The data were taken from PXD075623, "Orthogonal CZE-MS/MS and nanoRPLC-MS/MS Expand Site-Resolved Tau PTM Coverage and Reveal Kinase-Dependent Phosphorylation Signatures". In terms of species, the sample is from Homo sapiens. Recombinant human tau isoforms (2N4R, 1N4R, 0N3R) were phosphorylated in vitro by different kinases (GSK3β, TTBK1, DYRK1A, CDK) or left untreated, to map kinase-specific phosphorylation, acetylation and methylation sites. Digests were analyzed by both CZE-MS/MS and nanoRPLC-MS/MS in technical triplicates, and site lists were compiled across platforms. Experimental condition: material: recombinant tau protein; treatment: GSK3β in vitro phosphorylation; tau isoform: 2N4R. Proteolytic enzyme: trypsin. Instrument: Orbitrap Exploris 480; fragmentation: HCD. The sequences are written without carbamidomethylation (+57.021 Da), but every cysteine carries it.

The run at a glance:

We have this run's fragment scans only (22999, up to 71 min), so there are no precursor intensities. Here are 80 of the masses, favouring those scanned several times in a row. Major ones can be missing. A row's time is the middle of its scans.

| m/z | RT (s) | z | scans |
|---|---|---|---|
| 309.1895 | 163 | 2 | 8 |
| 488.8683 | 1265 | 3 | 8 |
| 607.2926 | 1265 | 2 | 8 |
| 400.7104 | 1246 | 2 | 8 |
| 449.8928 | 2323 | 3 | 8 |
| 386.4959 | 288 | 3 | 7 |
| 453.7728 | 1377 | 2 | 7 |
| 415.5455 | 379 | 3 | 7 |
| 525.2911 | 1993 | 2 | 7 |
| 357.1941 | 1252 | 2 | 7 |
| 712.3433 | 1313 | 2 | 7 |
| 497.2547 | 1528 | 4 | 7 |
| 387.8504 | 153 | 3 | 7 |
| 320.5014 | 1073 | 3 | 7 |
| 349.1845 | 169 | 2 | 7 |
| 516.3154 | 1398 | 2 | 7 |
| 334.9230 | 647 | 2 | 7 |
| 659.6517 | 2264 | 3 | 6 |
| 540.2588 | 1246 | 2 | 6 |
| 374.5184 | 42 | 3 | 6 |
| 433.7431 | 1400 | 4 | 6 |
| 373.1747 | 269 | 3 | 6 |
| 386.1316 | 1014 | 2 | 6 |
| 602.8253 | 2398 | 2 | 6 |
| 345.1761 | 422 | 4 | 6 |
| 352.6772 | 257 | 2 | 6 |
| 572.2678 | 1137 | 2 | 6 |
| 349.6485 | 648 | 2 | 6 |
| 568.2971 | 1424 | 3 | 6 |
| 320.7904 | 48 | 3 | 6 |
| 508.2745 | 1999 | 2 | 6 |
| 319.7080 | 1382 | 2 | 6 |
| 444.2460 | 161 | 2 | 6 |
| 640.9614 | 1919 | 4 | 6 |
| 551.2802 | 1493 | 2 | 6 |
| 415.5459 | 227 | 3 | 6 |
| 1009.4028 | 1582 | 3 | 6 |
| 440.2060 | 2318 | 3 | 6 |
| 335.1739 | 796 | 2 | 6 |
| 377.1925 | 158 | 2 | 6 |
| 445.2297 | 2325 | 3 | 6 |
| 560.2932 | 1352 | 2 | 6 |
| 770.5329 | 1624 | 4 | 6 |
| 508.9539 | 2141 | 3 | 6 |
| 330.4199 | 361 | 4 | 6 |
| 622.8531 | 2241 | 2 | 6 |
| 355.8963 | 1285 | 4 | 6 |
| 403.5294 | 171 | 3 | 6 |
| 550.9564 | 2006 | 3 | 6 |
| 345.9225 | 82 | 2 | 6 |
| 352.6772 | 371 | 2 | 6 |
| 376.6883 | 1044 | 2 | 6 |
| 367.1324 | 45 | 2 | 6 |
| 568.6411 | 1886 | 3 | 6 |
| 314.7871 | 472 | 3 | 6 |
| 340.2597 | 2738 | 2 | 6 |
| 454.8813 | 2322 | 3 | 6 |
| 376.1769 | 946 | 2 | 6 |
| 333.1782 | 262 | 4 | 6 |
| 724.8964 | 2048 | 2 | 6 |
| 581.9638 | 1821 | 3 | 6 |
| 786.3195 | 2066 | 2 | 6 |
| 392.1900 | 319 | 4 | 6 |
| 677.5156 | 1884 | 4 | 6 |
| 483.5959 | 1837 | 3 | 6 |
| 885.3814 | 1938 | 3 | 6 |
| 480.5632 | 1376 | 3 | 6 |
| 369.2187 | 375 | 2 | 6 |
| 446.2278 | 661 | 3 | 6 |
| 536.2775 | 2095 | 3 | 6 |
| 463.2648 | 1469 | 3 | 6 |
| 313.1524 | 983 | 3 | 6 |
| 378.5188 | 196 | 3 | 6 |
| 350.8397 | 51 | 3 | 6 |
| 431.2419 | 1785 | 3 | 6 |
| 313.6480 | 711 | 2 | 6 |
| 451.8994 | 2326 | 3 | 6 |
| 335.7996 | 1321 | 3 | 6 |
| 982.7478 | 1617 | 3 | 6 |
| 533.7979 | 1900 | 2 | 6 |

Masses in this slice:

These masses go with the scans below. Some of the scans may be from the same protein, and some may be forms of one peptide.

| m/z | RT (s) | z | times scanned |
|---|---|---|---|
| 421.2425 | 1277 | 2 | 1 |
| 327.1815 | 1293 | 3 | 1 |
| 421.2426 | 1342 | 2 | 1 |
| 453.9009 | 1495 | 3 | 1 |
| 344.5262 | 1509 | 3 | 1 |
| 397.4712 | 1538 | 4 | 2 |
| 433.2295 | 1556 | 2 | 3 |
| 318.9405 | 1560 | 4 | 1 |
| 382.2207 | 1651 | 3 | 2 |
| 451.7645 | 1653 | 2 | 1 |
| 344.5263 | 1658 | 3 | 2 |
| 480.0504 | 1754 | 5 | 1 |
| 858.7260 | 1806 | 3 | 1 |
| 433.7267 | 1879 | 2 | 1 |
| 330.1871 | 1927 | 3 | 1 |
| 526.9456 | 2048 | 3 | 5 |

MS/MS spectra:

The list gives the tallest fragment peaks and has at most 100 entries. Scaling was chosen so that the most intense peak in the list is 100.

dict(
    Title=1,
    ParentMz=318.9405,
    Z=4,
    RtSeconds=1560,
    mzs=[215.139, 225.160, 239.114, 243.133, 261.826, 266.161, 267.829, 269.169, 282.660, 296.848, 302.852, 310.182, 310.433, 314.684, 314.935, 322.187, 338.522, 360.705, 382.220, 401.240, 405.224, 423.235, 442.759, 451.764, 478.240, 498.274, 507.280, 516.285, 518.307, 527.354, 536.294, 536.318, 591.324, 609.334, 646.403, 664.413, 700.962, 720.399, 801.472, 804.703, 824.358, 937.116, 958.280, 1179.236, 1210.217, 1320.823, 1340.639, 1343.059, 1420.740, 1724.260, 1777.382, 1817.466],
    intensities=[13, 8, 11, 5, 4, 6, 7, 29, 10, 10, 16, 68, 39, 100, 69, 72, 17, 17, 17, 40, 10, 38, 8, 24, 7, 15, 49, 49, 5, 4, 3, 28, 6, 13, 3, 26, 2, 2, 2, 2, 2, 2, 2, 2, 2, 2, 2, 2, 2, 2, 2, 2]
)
Sequence: KIETHKLTFR
Match confidence: almost certain
Protein: Microtubule-associated protein tau (MAPT, P10636)
Interpreted peaks:
- 322.187: y2
- 423.235: y3
- 536.318: y4
- 664.413: y5
- 801.472: y6
- 401.240: y6++
- 267.829: y6+++
- 451.764: y7++
- 516.285: y8++
- 382.220: y9+++
- 609.334: b5
- 405.224: y3-H2O
- 518.307: y4-H2O
- 646.403: y5-H2O
- 442.759: y7-H2O++
- 507.280: y8-H2O++
- 225.160: b2-NH3
- 591.324: b5-H2O
- 720.399: b6-NH3
- 360.705: b6-NH3++
- 314.684: p-NH3++++
- 215.139: int. LT
- 239.114: int. TH
- 243.133: int. IE
- 266.161: int. HK
- 314.935: p-NH3++++ isotope

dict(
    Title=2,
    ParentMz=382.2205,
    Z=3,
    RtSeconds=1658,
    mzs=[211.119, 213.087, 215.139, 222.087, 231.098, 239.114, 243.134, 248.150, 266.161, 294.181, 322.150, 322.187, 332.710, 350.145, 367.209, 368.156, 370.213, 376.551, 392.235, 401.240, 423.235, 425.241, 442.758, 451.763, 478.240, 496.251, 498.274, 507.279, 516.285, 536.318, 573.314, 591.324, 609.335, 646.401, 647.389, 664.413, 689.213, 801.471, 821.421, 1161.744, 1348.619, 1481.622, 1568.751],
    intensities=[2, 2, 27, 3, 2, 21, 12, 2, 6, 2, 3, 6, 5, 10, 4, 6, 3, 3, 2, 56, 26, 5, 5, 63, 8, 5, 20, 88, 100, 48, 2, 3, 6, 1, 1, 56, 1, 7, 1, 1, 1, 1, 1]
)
Against scan 1, this peptide measures about 128.09 Da lighter. Shared peaks include scan 1's y2, y3, y4, y5, y6, y6++, y7++ and y8++.
Sequence: IETHKLTFR
Match confidence: almost certain
Protein: Microtubule-associated protein tau (MAPT, P10636)
Interpreted peaks:
- 322.187: y2
- 423.235: y3
- 536.318: y4
- 664.413: y5
- 332.710: y5++
- 801.471: y6
- 401.240: y6++
- 451.763: y7++
- 516.285: y8++
- 243.134: b2
- 609.335: b5
- 646.401: y5-H2O
- 647.389: y5-NH3
- 392.235: y6-H2O++
- 442.758: y7-H2O++
- 507.279: y8-H2O++
- 591.324: b5-H2O
- 215.139: a2
- 211.119: int. TH-CO
- 213.087: int. ET-H2O
- 231.098: int. ET
- 239.114: int. TH
- 266.161: int. HK
- 350.145: int. ETH-H2O
- 367.209: int. THK
- 368.156: int. ETH
- 496.251: int. ETHK

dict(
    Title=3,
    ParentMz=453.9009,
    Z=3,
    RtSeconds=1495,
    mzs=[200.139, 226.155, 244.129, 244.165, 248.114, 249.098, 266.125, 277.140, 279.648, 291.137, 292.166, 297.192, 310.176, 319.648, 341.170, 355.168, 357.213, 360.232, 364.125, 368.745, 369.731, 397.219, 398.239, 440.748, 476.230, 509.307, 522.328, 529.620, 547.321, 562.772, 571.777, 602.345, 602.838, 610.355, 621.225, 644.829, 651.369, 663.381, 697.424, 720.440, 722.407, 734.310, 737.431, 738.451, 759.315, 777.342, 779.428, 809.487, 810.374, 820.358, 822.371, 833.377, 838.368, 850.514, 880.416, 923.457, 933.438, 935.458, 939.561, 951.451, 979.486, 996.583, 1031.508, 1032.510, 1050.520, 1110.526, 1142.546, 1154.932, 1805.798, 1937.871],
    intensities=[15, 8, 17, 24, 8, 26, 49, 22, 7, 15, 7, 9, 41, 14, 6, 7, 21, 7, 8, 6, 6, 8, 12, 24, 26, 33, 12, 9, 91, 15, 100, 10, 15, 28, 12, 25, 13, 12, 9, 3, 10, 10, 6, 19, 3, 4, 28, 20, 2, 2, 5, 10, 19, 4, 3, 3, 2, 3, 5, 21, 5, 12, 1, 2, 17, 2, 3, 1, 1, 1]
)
Sequence: AKT(+27.99)DHGAEIVYK
Match confidence: highly likely
Protein: Microtubule-associated protein tau (MAPT, P10636)
Interpreted peaks:
- 310.176: y2
- 522.328: y4
- 651.369: y5
- 722.407: y6
- 779.428: y7
- 1031.508: y9
- 644.829: y11++
- 200.139: b2
- 291.137: b5++
- 319.648: b6++
- 355.168: b7++
- 838.368: b8
- 951.451: b9
- 476.230: b9++
- 1050.520: b10
- 292.166: y2-H2O
- 1142.546: y10-H2O
- 571.777: y10-H2O++
- 820.358: b8-H2O
- 933.438: b9-H2O
- 1032.510: b10-H2O
- 810.374: a8
- 923.457: a9
- 266.125: int. HGA

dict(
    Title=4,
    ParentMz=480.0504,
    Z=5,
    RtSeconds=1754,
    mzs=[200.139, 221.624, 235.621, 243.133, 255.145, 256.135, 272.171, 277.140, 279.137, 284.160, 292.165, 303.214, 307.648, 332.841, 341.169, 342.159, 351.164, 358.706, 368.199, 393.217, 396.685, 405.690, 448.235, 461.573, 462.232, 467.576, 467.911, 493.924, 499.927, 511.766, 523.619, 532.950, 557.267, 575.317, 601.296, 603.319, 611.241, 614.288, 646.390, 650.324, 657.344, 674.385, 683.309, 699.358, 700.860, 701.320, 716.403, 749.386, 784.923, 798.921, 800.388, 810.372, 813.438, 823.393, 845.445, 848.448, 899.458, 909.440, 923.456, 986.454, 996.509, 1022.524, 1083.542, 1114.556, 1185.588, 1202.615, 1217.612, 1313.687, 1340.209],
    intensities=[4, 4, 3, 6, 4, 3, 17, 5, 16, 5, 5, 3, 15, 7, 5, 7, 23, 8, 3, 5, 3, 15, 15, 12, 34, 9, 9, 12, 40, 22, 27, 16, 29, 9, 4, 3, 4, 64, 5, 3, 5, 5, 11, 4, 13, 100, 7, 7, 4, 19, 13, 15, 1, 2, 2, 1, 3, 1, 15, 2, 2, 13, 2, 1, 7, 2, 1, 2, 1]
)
Sequence: AKTDHGAEIVYKSPVVSGDTS(-18.01)PR
Match confidence: about even
Runners-up: AKTDHGAEIVYKSPVVSGDT(-18.01)SPR, less likely; AKTDHGAEIVYKSPVVSGD(-18.01)TSPR, less likely
These differ only in where the modification sits.
Protein: Microtubule-associated protein tau (MAPT, P10636)
Interpreted peaks, taking the likeliest candidate:
- 272.171: y2
- 221.624: y4++
- 557.267: y5
- 279.137: y5++
- 614.288: y6
- 307.648: y6++
- 701.320: y7
- 351.164: y7++
- 800.388: y8
- 899.458: y9
- 996.509: y10
- 1083.542: y11
- 200.139: b2
- 277.140: b5++
- 341.169: b7++
- 810.372: b8
- 405.690: b8++
- 923.456: b9
- 462.232: b9++
- 1022.524: b10
- 511.766: b10++
- 1185.588: b11
- 1313.687: b12
- 657.344: b12++
- 700.860: b13++
- 467.576: b13+++
- 749.386: b14++
- 499.927: b14+++
- 798.921: b15++
- 532.950: b15+++
- 848.448: b16++
- 255.145: y2-NH3
- 683.309: y7-H2O
- 342.159: y7-H2O++
- 784.923: y15-H2O++
- 284.160: b3-NH3
- 396.685: b8-H2O++
- 243.133: int. EI
- 292.165: int. YK
- 467.911: b13+++ isotope

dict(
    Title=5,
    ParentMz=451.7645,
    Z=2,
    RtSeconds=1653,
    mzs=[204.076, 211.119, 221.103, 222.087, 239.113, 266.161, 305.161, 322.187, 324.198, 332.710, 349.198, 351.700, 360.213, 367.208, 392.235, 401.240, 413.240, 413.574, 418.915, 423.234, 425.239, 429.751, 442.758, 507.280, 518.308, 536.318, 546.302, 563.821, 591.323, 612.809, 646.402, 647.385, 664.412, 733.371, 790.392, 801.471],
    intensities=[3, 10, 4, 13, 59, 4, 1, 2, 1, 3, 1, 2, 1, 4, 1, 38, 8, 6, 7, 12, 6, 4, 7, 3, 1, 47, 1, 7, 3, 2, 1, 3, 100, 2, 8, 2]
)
Relative to scan 2, this peptide measures about 242.13 Da lighter. The peaks in common include that scan's y2, y3, y4, y5, y5++, y6 and y6++. Shifted by that mass: scan 2's b5 to 367.208 (b3 here).
Sequence: THKLTFR
Match confidence: almost certain
Protein: Microtubule-associated protein tau (MAPT, P10636)
Interpreted peaks:
- 322.187: y2
- 423.234: y3
- 536.318: y4
- 664.412: y5
- 332.710: y5++
- 801.471: y6
- 401.240: y6++
- 239.113: b2
- 367.208: b3
- 305.161: y2-NH3
- 518.308: y4-H2O
- 646.402: y5-H2O
- 647.385: y5-NH3
- 324.198: y5-NH3++
- 392.235: y6-H2O++
- 221.103: b2-H2O
- 349.198: b3-H2O
- 211.119: a2
- 442.758: p-H2O++
- 266.161: int. HK

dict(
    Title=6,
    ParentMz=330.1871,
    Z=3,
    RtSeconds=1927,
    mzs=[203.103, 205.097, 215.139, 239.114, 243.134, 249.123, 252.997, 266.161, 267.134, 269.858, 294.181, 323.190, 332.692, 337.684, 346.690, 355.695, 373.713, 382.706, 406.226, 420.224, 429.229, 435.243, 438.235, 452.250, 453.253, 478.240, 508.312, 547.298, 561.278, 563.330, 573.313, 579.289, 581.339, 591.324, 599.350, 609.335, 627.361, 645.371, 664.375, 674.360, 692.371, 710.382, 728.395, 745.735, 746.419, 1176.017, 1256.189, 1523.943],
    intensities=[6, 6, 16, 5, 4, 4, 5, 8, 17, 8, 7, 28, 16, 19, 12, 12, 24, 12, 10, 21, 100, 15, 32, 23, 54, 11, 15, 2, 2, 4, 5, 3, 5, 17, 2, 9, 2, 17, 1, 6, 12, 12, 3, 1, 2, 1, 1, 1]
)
Against scan 2, this peptide measures about 156.10 Da lighter. Shared peaks include scan 2's b2 and b5. Moved by the same mass, divided by the ion's charge: that scan's y3 to 267.134 (y2 here), y5 to 508.312 (y4 here), y6 to 645.371 (y5 here), y6++ to 323.190 (y5++ here), y7++ to 373.713 (y6++ here).
Sequence: IETHKLTF
Match confidence: almost certain
Protein: Microtubule-associated protein tau (MAPT, P10636)
Interpreted peaks:
- 267.134: y2
- 508.312: y4
- 645.371: y5
- 323.190: y5++
- 746.419: y6
- 373.713: y6++
- 438.235: y7++
- 243.134: b2
- 609.335: b5
- 249.123: y2-H2O
- 627.361: y5-H2O
- 429.229: y7-H2O++
- 591.324: b5-H2O
- 215.139: a2
- 581.339: a5
- 239.114: int. TH
- 266.161: int. HK

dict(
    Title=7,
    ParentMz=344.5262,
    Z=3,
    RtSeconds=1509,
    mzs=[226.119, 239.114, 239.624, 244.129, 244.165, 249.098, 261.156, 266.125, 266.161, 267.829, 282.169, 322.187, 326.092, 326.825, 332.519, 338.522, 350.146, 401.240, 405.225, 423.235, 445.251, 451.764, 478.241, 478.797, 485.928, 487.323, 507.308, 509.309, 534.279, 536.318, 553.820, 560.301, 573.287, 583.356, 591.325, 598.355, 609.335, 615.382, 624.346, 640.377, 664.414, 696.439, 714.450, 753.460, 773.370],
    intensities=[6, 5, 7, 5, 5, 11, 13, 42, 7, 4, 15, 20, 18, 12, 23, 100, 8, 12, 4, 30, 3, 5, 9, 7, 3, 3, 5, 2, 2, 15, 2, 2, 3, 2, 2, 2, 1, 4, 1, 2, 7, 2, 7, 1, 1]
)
Against scan 2, the neutral mass is about 113.08 Da lighter. Recurring here: that scan's y2, y3, y4, y5, y6++ and y7++.
Sequence: ETHKLTFR
Match confidence: almost certain
Protein: Microtubule-associated protein tau (MAPT, P10636)
Interpreted peaks:
- 322.187: y2
- 423.235: y3
- 536.318: y4
- 664.414: y5
- 401.240: y6++
- 267.829: y6+++
- 451.764: y7++
- 609.335: b5
- 405.225: y3-H2O
- 350.146: b3-H2O
- 478.241: b4-H2O
- 239.624: b4-H2O++
- 591.325: b5-H2O
- 338.522: p-H2O+++
- 239.114: int. TH
- 266.161: int. HK

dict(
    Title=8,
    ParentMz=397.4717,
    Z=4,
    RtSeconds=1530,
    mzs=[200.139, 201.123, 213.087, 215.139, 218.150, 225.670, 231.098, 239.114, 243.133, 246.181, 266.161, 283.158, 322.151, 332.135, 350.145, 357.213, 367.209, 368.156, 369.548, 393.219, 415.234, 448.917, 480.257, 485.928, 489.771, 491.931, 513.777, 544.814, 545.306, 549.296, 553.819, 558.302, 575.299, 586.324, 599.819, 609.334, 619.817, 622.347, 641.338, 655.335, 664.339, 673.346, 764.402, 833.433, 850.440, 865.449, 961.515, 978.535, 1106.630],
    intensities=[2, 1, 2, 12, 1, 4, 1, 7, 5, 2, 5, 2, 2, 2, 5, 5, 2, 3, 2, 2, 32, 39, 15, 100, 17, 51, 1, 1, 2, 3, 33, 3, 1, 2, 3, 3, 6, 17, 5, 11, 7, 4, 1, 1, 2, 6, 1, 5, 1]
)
Compared with scan 2, the neutral mass is about 442.22 Da heavier. The peaks in common include scan 2's b2 and b5. Moved by the same mass, divided by the ion's charge: scan 2's y2 to 764.402 (y6 here), y3 to 865.449 (y7 here), y4 to 978.535 (y8 here), y5 to 1106.630 (y9 here), y5++ to 553.819 (y9++ here).
Sequence: IETHKLTFRENAK
Match confidence: almost certain
Protein: Microtubule-associated protein tau (MAPT, P10636)
Interpreted peaks:
- 218.150: y2
- 764.402: y6
- 865.449: y7
- 978.535: y8
- 489.771: y8++
- 1106.630: y9
- 553.819: y9++
- 369.548: y9+++
- 622.347: y10++
- 415.234: y10+++
- 448.917: y11+++
- 491.931: y12+++
- 243.133: b2
- 609.334: b5
- 200.139: y2-H2O
- 201.123: y2-NH3
- 961.515: y8-NH3
- 544.814: y9-H2O++
- 545.306: y9-NH3++
- 215.139: a2
- 393.219: p-NH3++++
- 213.087: int. ET-H2O
- 231.098: int. ET
- 239.114: int. TH
- 266.161: int. HK
- 350.145: int. ETH-H2O
- 367.209: int. THK
- 368.156: int. ETH

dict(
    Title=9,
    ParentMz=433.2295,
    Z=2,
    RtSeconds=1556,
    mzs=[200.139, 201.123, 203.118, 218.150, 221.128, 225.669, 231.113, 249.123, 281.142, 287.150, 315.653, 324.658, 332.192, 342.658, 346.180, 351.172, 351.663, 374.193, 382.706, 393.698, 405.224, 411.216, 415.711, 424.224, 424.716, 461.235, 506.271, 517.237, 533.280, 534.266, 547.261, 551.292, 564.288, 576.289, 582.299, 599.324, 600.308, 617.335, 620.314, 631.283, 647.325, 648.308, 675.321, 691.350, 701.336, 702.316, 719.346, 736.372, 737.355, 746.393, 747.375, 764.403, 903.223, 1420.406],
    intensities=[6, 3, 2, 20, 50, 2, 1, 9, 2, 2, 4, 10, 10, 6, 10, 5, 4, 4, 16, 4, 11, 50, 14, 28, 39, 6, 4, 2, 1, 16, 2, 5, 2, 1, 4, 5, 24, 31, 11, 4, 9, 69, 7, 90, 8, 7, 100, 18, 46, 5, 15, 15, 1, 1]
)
Sequence: TFRENAK
Match confidence: almost certain
Protein: Microtubule-associated protein tau (MAPT, P10636)
Interpreted peaks:
- 218.150: y2
- 332.192: y3
- 461.235: y4
- 617.335: y5
- 764.403: y6
- 382.706: y6++
- 249.123: b2
- 405.224: b3
- 534.266: b4
- 648.308: b5
- 324.658: b5++
- 719.346: b6
- 200.139: y2-H2O
- 201.123: y2-NH3
- 599.324: y5-H2O
- 600.308: y5-NH3
- 746.393: y6-H2O
- 747.375: y6-NH3
- 374.193: y6-NH3++
- 231.113: b2-H2O
- 517.237: b4-NH3
- 631.283: b5-NH3
- 315.653: b5-H2O++
- 701.336: b6-H2O
- 702.316: b6-NH3
- 351.172: b6-H2O++
- 351.663: b6-NH3++
- 221.128: a2
- 506.271: a4
- 620.314: a5
- 691.350: a6
- 424.224: p-H2O++
- 424.716: p-NH3++
- 547.261: int. FREN

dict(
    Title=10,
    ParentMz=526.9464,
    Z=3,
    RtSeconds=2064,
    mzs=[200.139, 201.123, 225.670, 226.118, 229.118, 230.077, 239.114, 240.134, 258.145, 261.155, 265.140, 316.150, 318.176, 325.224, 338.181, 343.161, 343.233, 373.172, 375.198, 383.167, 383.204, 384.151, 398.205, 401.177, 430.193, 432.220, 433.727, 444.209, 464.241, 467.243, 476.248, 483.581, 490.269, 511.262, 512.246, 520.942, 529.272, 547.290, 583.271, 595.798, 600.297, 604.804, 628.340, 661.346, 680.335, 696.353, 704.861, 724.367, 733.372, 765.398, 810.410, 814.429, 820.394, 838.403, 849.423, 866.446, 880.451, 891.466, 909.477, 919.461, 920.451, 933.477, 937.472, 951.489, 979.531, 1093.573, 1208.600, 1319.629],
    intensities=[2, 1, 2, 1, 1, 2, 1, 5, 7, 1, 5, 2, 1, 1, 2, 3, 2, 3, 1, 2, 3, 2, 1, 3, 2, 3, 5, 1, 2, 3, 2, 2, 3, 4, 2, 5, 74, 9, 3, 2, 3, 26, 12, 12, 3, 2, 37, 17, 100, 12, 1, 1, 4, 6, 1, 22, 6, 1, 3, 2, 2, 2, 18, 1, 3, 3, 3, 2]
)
Sequence: IGSLDNITHVPGGGNK
Match confidence: almost certain
Protein: Microtubule-associated protein tau (MAPT, P10636)
Interpreted peaks:
- 261.155: y2
- 318.176: y3
- 375.198: y4
- 432.220: y5
- 529.272: y6
- 265.140: y6++
- 628.340: y7
- 765.398: y8
- 383.204: y8++
- 866.446: y9
- 433.727: y9++
- 979.531: y10
- 490.269: y10++
- 1093.573: y11
- 547.290: y11++
- 1208.600: y12
- 604.804: y12++
- 661.346: y13++
- 704.861: y14++
- 733.372: y15++
- 258.145: b3
- 600.297: b6
- 814.429: b8
- 951.489: b9
- 476.248: b9++
- 512.246: y6-NH3
- 849.423: y9-NH3
- 595.798: y12-H2O++
- 724.367: y15-H2O++
- 240.134: b3-H2O
- 583.271: b6-NH3
- 696.353: b7-NH3
- 933.477: b9-H2O
- 467.243: b9-H2O++
- 520.942: p-H2O+++
- 201.123: int. SL
- 229.118: int. LD
- 230.077: int. DN
- 239.114: int. TH
- 316.150: int. SLD
- 338.181: int. THV
- 343.161: int. LDN
- 373.172: int. GSLD
- 383.167: int. PGGGN
- 430.193: int. SLDN
- 444.209: int. DNIT

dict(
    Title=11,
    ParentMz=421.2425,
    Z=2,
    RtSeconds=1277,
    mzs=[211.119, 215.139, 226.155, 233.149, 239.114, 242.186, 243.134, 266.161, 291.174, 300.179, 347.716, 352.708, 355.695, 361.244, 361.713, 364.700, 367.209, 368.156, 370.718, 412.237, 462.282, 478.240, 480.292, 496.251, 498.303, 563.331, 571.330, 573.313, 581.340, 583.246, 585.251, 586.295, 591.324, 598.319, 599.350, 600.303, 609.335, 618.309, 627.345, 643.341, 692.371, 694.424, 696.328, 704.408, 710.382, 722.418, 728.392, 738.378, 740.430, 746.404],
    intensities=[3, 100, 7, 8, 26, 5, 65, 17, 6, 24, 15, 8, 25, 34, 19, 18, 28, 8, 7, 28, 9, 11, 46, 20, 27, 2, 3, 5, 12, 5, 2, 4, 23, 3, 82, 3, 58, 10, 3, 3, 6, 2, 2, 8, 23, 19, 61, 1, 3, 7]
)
Relative to scan 6, this peptide measures about 147.07 Da lighter. Shared peaks include that scan's b2 and b5. Shifted by that mass, divided by the ion's charge: scan 6's y4 to 361.244 (y3 here), y5 to 498.303 (y4 here), y6 to 599.350 (y5 here), y6++ to 300.179 (y5++ here), y7++ to 364.700 (y6++ here).
Sequence: IETHKLT
Match confidence: almost certain
Protein: Microtubule-associated protein tau (MAPT, P10636)
Interpreted peaks:
- 233.149: y2
- 361.244: y3
- 498.303: y4
- 599.350: y5
- 300.179: y5++
- 728.392: y6
- 364.700: y6++
- 243.134: b2
- 609.335: b5
- 722.418: b6
- 361.713: b6++
- 480.292: y4-H2O
- 581.340: y5-H2O
- 291.174: y5-H2O++
- 710.382: y6-H2O
- 355.695: y6-H2O++
- 591.324: b5-H2O
- 704.408: b6-H2O
- 352.708: b6-H2O++
- 215.139: a2
- 694.424: a6
- 412.237: p-H2O++
- 211.119: int. TH-CO
- 239.114: int. TH
- 242.186: int. KL
- 266.161: int. HK
- 367.209: int. THK
- 368.156: int. ETH
- 496.251: int. ETHK

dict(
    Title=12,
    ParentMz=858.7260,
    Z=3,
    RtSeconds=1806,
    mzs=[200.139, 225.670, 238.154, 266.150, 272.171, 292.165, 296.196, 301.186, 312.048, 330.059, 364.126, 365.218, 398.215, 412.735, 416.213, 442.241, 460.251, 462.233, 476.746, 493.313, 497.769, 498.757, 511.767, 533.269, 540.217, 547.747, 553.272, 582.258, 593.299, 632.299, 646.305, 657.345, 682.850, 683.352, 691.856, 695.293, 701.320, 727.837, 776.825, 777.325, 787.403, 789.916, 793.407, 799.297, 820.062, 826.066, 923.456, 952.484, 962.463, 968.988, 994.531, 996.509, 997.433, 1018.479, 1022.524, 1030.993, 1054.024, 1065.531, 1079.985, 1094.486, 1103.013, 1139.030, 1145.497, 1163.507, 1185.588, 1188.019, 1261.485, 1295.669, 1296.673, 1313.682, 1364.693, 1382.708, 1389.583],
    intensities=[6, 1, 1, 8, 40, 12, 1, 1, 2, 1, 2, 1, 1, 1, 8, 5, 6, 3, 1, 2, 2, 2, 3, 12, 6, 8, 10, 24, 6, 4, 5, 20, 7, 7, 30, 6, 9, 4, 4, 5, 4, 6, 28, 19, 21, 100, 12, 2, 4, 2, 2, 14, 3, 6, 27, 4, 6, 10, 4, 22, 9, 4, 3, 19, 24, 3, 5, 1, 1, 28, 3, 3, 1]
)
Sequence: AKTDHGAEIVYKS(+79.97)PVVSGDTS(+79.97)PR
Match confidence: highly likely
Runners-up: AKTDHGAEIVYKS(+79.97)PVVS(+79.97)GDTSPR, less likely
These differ only in where the modification sits.
Protein: Microtubule-associated protein tau (MAPT, P10636)
Interpreted peaks, taking the likeliest candidate:
- 272.171: y2
- 540.217: y4
- 799.297: y7
- 997.433: y9
- 1094.486: y10
- 547.747: y10++
- 1261.485: y11
- 1389.583: y12
- 695.293: y12++
- 776.825: y13++
- 1079.985: y19++
- 1188.019: y21++
- 200.139: b2
- 301.186: b3
- 416.213: b4
- 553.272: b5
- 923.456: b9
- 462.233: b9++
- 1022.524: b10
- 511.767: b10++
- 1185.588: b11
- 593.299: b11++
- 1313.682: b12
- 657.345: b12++
- 442.241: y4-H3PO4
- 701.320: y7-H3PO4
- 996.509: y10-H3PO4
- 498.757: y10-H3PO4++
- 1163.507: y11-H3PO4
- 582.258: y11-H3PO4++
- 646.305: y12-H3PO4++
- 727.837: y13-H3PO4++
- 962.463: y18-H3PO4++
- 1030.993: y19-H3PO4++
- 1139.030: y21-H3PO4++
- 1295.669: b12-H2O
- 1382.708: b13-H3PO4
- 691.856: b13-H3PO4++
- 789.916: b15-H3PO4++
- 968.988: b19-H3PO4++
- 1103.013: b21-H3PO4++
- 994.531: a10
- 826.066: p-H3PO4+++
- 292.165: int. YK
- 296.196: int. PVV
- 364.126: int. S(+79.97)PV
- 777.325: y13++ isotope
- 1296.673: b12-H2O isotope

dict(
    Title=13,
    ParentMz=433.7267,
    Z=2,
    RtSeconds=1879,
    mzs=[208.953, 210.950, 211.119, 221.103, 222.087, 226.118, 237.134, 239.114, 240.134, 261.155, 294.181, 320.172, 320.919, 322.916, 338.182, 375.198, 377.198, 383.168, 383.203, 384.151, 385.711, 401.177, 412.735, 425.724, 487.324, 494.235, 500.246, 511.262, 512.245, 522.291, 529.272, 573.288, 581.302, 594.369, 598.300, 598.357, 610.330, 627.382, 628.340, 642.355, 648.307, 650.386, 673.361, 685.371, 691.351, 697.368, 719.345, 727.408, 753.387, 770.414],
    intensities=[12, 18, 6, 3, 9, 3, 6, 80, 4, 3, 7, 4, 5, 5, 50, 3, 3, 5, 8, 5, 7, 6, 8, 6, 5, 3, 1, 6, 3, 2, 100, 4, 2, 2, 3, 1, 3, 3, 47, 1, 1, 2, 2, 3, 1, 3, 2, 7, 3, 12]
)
Relative to scan 10, the neutral mass is about 712.38 Da lighter. Shared peaks include scan 10's y2, y4, y6, y7 and y8++. Shifted by that mass: that scan's b9 to 239.114 (b2 here).
Sequence: THVPGGGNK
Match confidence: almost certain
Protein: Microtubule-associated protein tau (MAPT, P10636)
Interpreted peaks:
- 261.155: y2
- 375.198: y4
- 529.272: y6
- 628.340: y7
- 383.203: y8++
- 239.114: b2
- 338.182: b3
- 512.245: y6-NH3
- 221.103: b2-H2O
- 320.172: b3-H2O
- 211.119: a2
- 237.134: int. HV
- 383.168: int. PGGGN

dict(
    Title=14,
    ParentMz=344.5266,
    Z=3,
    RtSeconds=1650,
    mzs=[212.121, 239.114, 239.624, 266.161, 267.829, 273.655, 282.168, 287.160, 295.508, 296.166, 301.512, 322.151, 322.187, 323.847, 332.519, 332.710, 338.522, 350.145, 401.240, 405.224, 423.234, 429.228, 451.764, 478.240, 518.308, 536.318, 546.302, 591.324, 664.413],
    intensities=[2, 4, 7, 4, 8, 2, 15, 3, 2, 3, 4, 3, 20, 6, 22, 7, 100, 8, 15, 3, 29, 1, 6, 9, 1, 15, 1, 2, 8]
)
The same precursor as scan 7, but 2 min later. Recurring here: that scan's y2, y3, y4, y5, y6++, y6+++ and y7++.
Sequence: ETHKLTFR
Match confidence: almost certain
Protein: Microtubule-associated protein tau (MAPT, P10636)
Interpreted peaks:
- 322.187: y2
- 423.234: y3
- 212.121: y3++
- 536.318: y4
- 664.413: y5
- 332.710: y5++
- 401.240: y6++
- 267.829: y6+++
- 451.764: y7++
- 301.512: y7+++
- 429.228: b7++
- 405.224: y3-H2O
- 518.308: y4-H2O
- 350.145: b3-H2O
- 478.240: b4-H2O
- 239.624: b4-H2O++
- 591.324: b5-H2O
- 296.166: b5-H2O++
- 338.522: p-H2O+++
- 239.114: int. TH
- 266.161: int. HK

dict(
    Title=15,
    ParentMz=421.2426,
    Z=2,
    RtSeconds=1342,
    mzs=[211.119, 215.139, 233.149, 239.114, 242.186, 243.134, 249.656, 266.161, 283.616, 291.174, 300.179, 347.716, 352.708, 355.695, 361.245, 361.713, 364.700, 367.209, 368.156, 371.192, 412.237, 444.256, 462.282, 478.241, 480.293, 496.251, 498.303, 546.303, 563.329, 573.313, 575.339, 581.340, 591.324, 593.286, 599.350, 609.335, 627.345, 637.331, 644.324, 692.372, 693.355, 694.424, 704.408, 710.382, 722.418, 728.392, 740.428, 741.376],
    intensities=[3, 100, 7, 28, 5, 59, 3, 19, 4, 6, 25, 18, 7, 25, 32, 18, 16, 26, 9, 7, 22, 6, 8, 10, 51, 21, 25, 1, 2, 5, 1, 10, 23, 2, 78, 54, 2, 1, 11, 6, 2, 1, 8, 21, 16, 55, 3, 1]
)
The same precursor as scan 11. The peaks in common include scan 11's b6++, y2, y3, y4, y5, y5++, y6 and y6++.
Sequence: IETHKLT
Match confidence: almost certain
Protein: Microtubule-associated protein tau (MAPT, P10636)
Interpreted peaks:
- 233.149: y2
- 361.245: y3
- 498.303: y4
- 249.656: y4++
- 599.350: y5
- 300.179: y5++
- 728.392: y6
- 364.700: y6++
- 243.134: b2
- 609.335: b5
- 722.418: b6
- 361.713: b6++
- 480.293: y4-H2O
- 581.340: y5-H2O
- 291.174: y5-H2O++
- 710.382: y6-H2O
- 355.695: y6-H2O++
- 591.324: b5-H2O
- 704.408: b6-H2O
- 352.708: b6-H2O++
- 215.139: a2
- 694.424: a6
- 412.237: p-H2O++
- 211.119: int. TH-CO
- 239.114: int. TH
- 242.186: int. KL
- 266.161: int. HK
- 367.209: int. THK
- 368.156: int. ETH
- 496.251: int. ETHK

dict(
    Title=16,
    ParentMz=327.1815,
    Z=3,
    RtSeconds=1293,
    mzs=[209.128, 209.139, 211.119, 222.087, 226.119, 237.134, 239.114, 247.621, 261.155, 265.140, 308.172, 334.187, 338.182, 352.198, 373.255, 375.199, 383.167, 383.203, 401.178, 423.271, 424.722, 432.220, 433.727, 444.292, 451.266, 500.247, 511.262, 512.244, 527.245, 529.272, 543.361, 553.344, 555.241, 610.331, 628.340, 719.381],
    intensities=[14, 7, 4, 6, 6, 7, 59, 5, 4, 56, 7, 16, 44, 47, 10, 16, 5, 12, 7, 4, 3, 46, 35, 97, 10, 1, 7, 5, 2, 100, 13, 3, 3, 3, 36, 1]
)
Relative to scan 13, this peptide measures about 113.08 Da heavier. Shared peaks include scan 13's y2, y4, y6, y7 and y8++. Moved by the same mass: that scan's b2 to 352.198 (b3 here), b3 to 451.266 (b4 here).
Sequence: ITHVPGGGNK
Match confidence: almost certain
Protein: Microtubule-associated protein tau (MAPT, P10636)
Interpreted peaks:
- 261.155: y2
- 375.199: y4
- 432.220: y5
- 529.272: y6
- 265.140: y6++
- 628.340: y7
- 383.203: y8++
- 433.727: y9++
- 352.198: b3
- 451.266: b4
- 719.381: b8
- 512.244: y6-NH3
- 424.722: y9-H2O++
- 334.187: b3-H2O
- 423.271: a4
- 209.139: int. HV-CO
- 211.119: int. TH-CO
- 237.134: int. HV
- 239.114: int. TH
- 338.182: int. THV
- 383.167: int. PGGGN

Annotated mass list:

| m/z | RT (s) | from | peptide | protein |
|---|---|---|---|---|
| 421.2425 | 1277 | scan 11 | IETHKLT | MAPT |
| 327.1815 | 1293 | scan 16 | ITHVPGGGNK | MAPT |
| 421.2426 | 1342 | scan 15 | IETHKLT | MAPT |
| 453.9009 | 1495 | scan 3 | AKT(+27.99)DHGAEIVYK | MAPT |
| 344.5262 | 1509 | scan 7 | ETHKLTFR | MAPT |
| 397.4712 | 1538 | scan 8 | IETHKLTFRENAK | MAPT |
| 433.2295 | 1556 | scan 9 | TFRENAK | MAPT |
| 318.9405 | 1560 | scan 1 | KIETHKLTFR | MAPT |
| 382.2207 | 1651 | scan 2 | IETHKLTFR | MAPT |
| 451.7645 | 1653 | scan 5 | THKLTFR | MAPT |
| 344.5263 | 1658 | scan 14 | ETHKLTFR | MAPT |
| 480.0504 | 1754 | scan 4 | AKTDHGAEIVYKSPVVSGDTS(-18.01)PR (site uncertain) | MAPT |
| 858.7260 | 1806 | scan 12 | AKTDHGAEIVYKS(+79.97)PVVSGDTS(+79.97)PR (site uncertain) | MAPT |
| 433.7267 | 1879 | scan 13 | THVPGGGNK | MAPT |
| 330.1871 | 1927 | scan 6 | IETHKLTF | MAPT |
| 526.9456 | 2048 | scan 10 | IGSLDNITHVPGGGNK | MAPT |

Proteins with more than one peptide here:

- Scans 1, 2, 3, 4, 5, 6, 7, 8, 9, 10, 11, 12, 13, 14, 15 and 16: 13 peptides of Microtubule-associated protein tau (MAPT, P10636). These scans cover residues 671-723 of its 758 residues.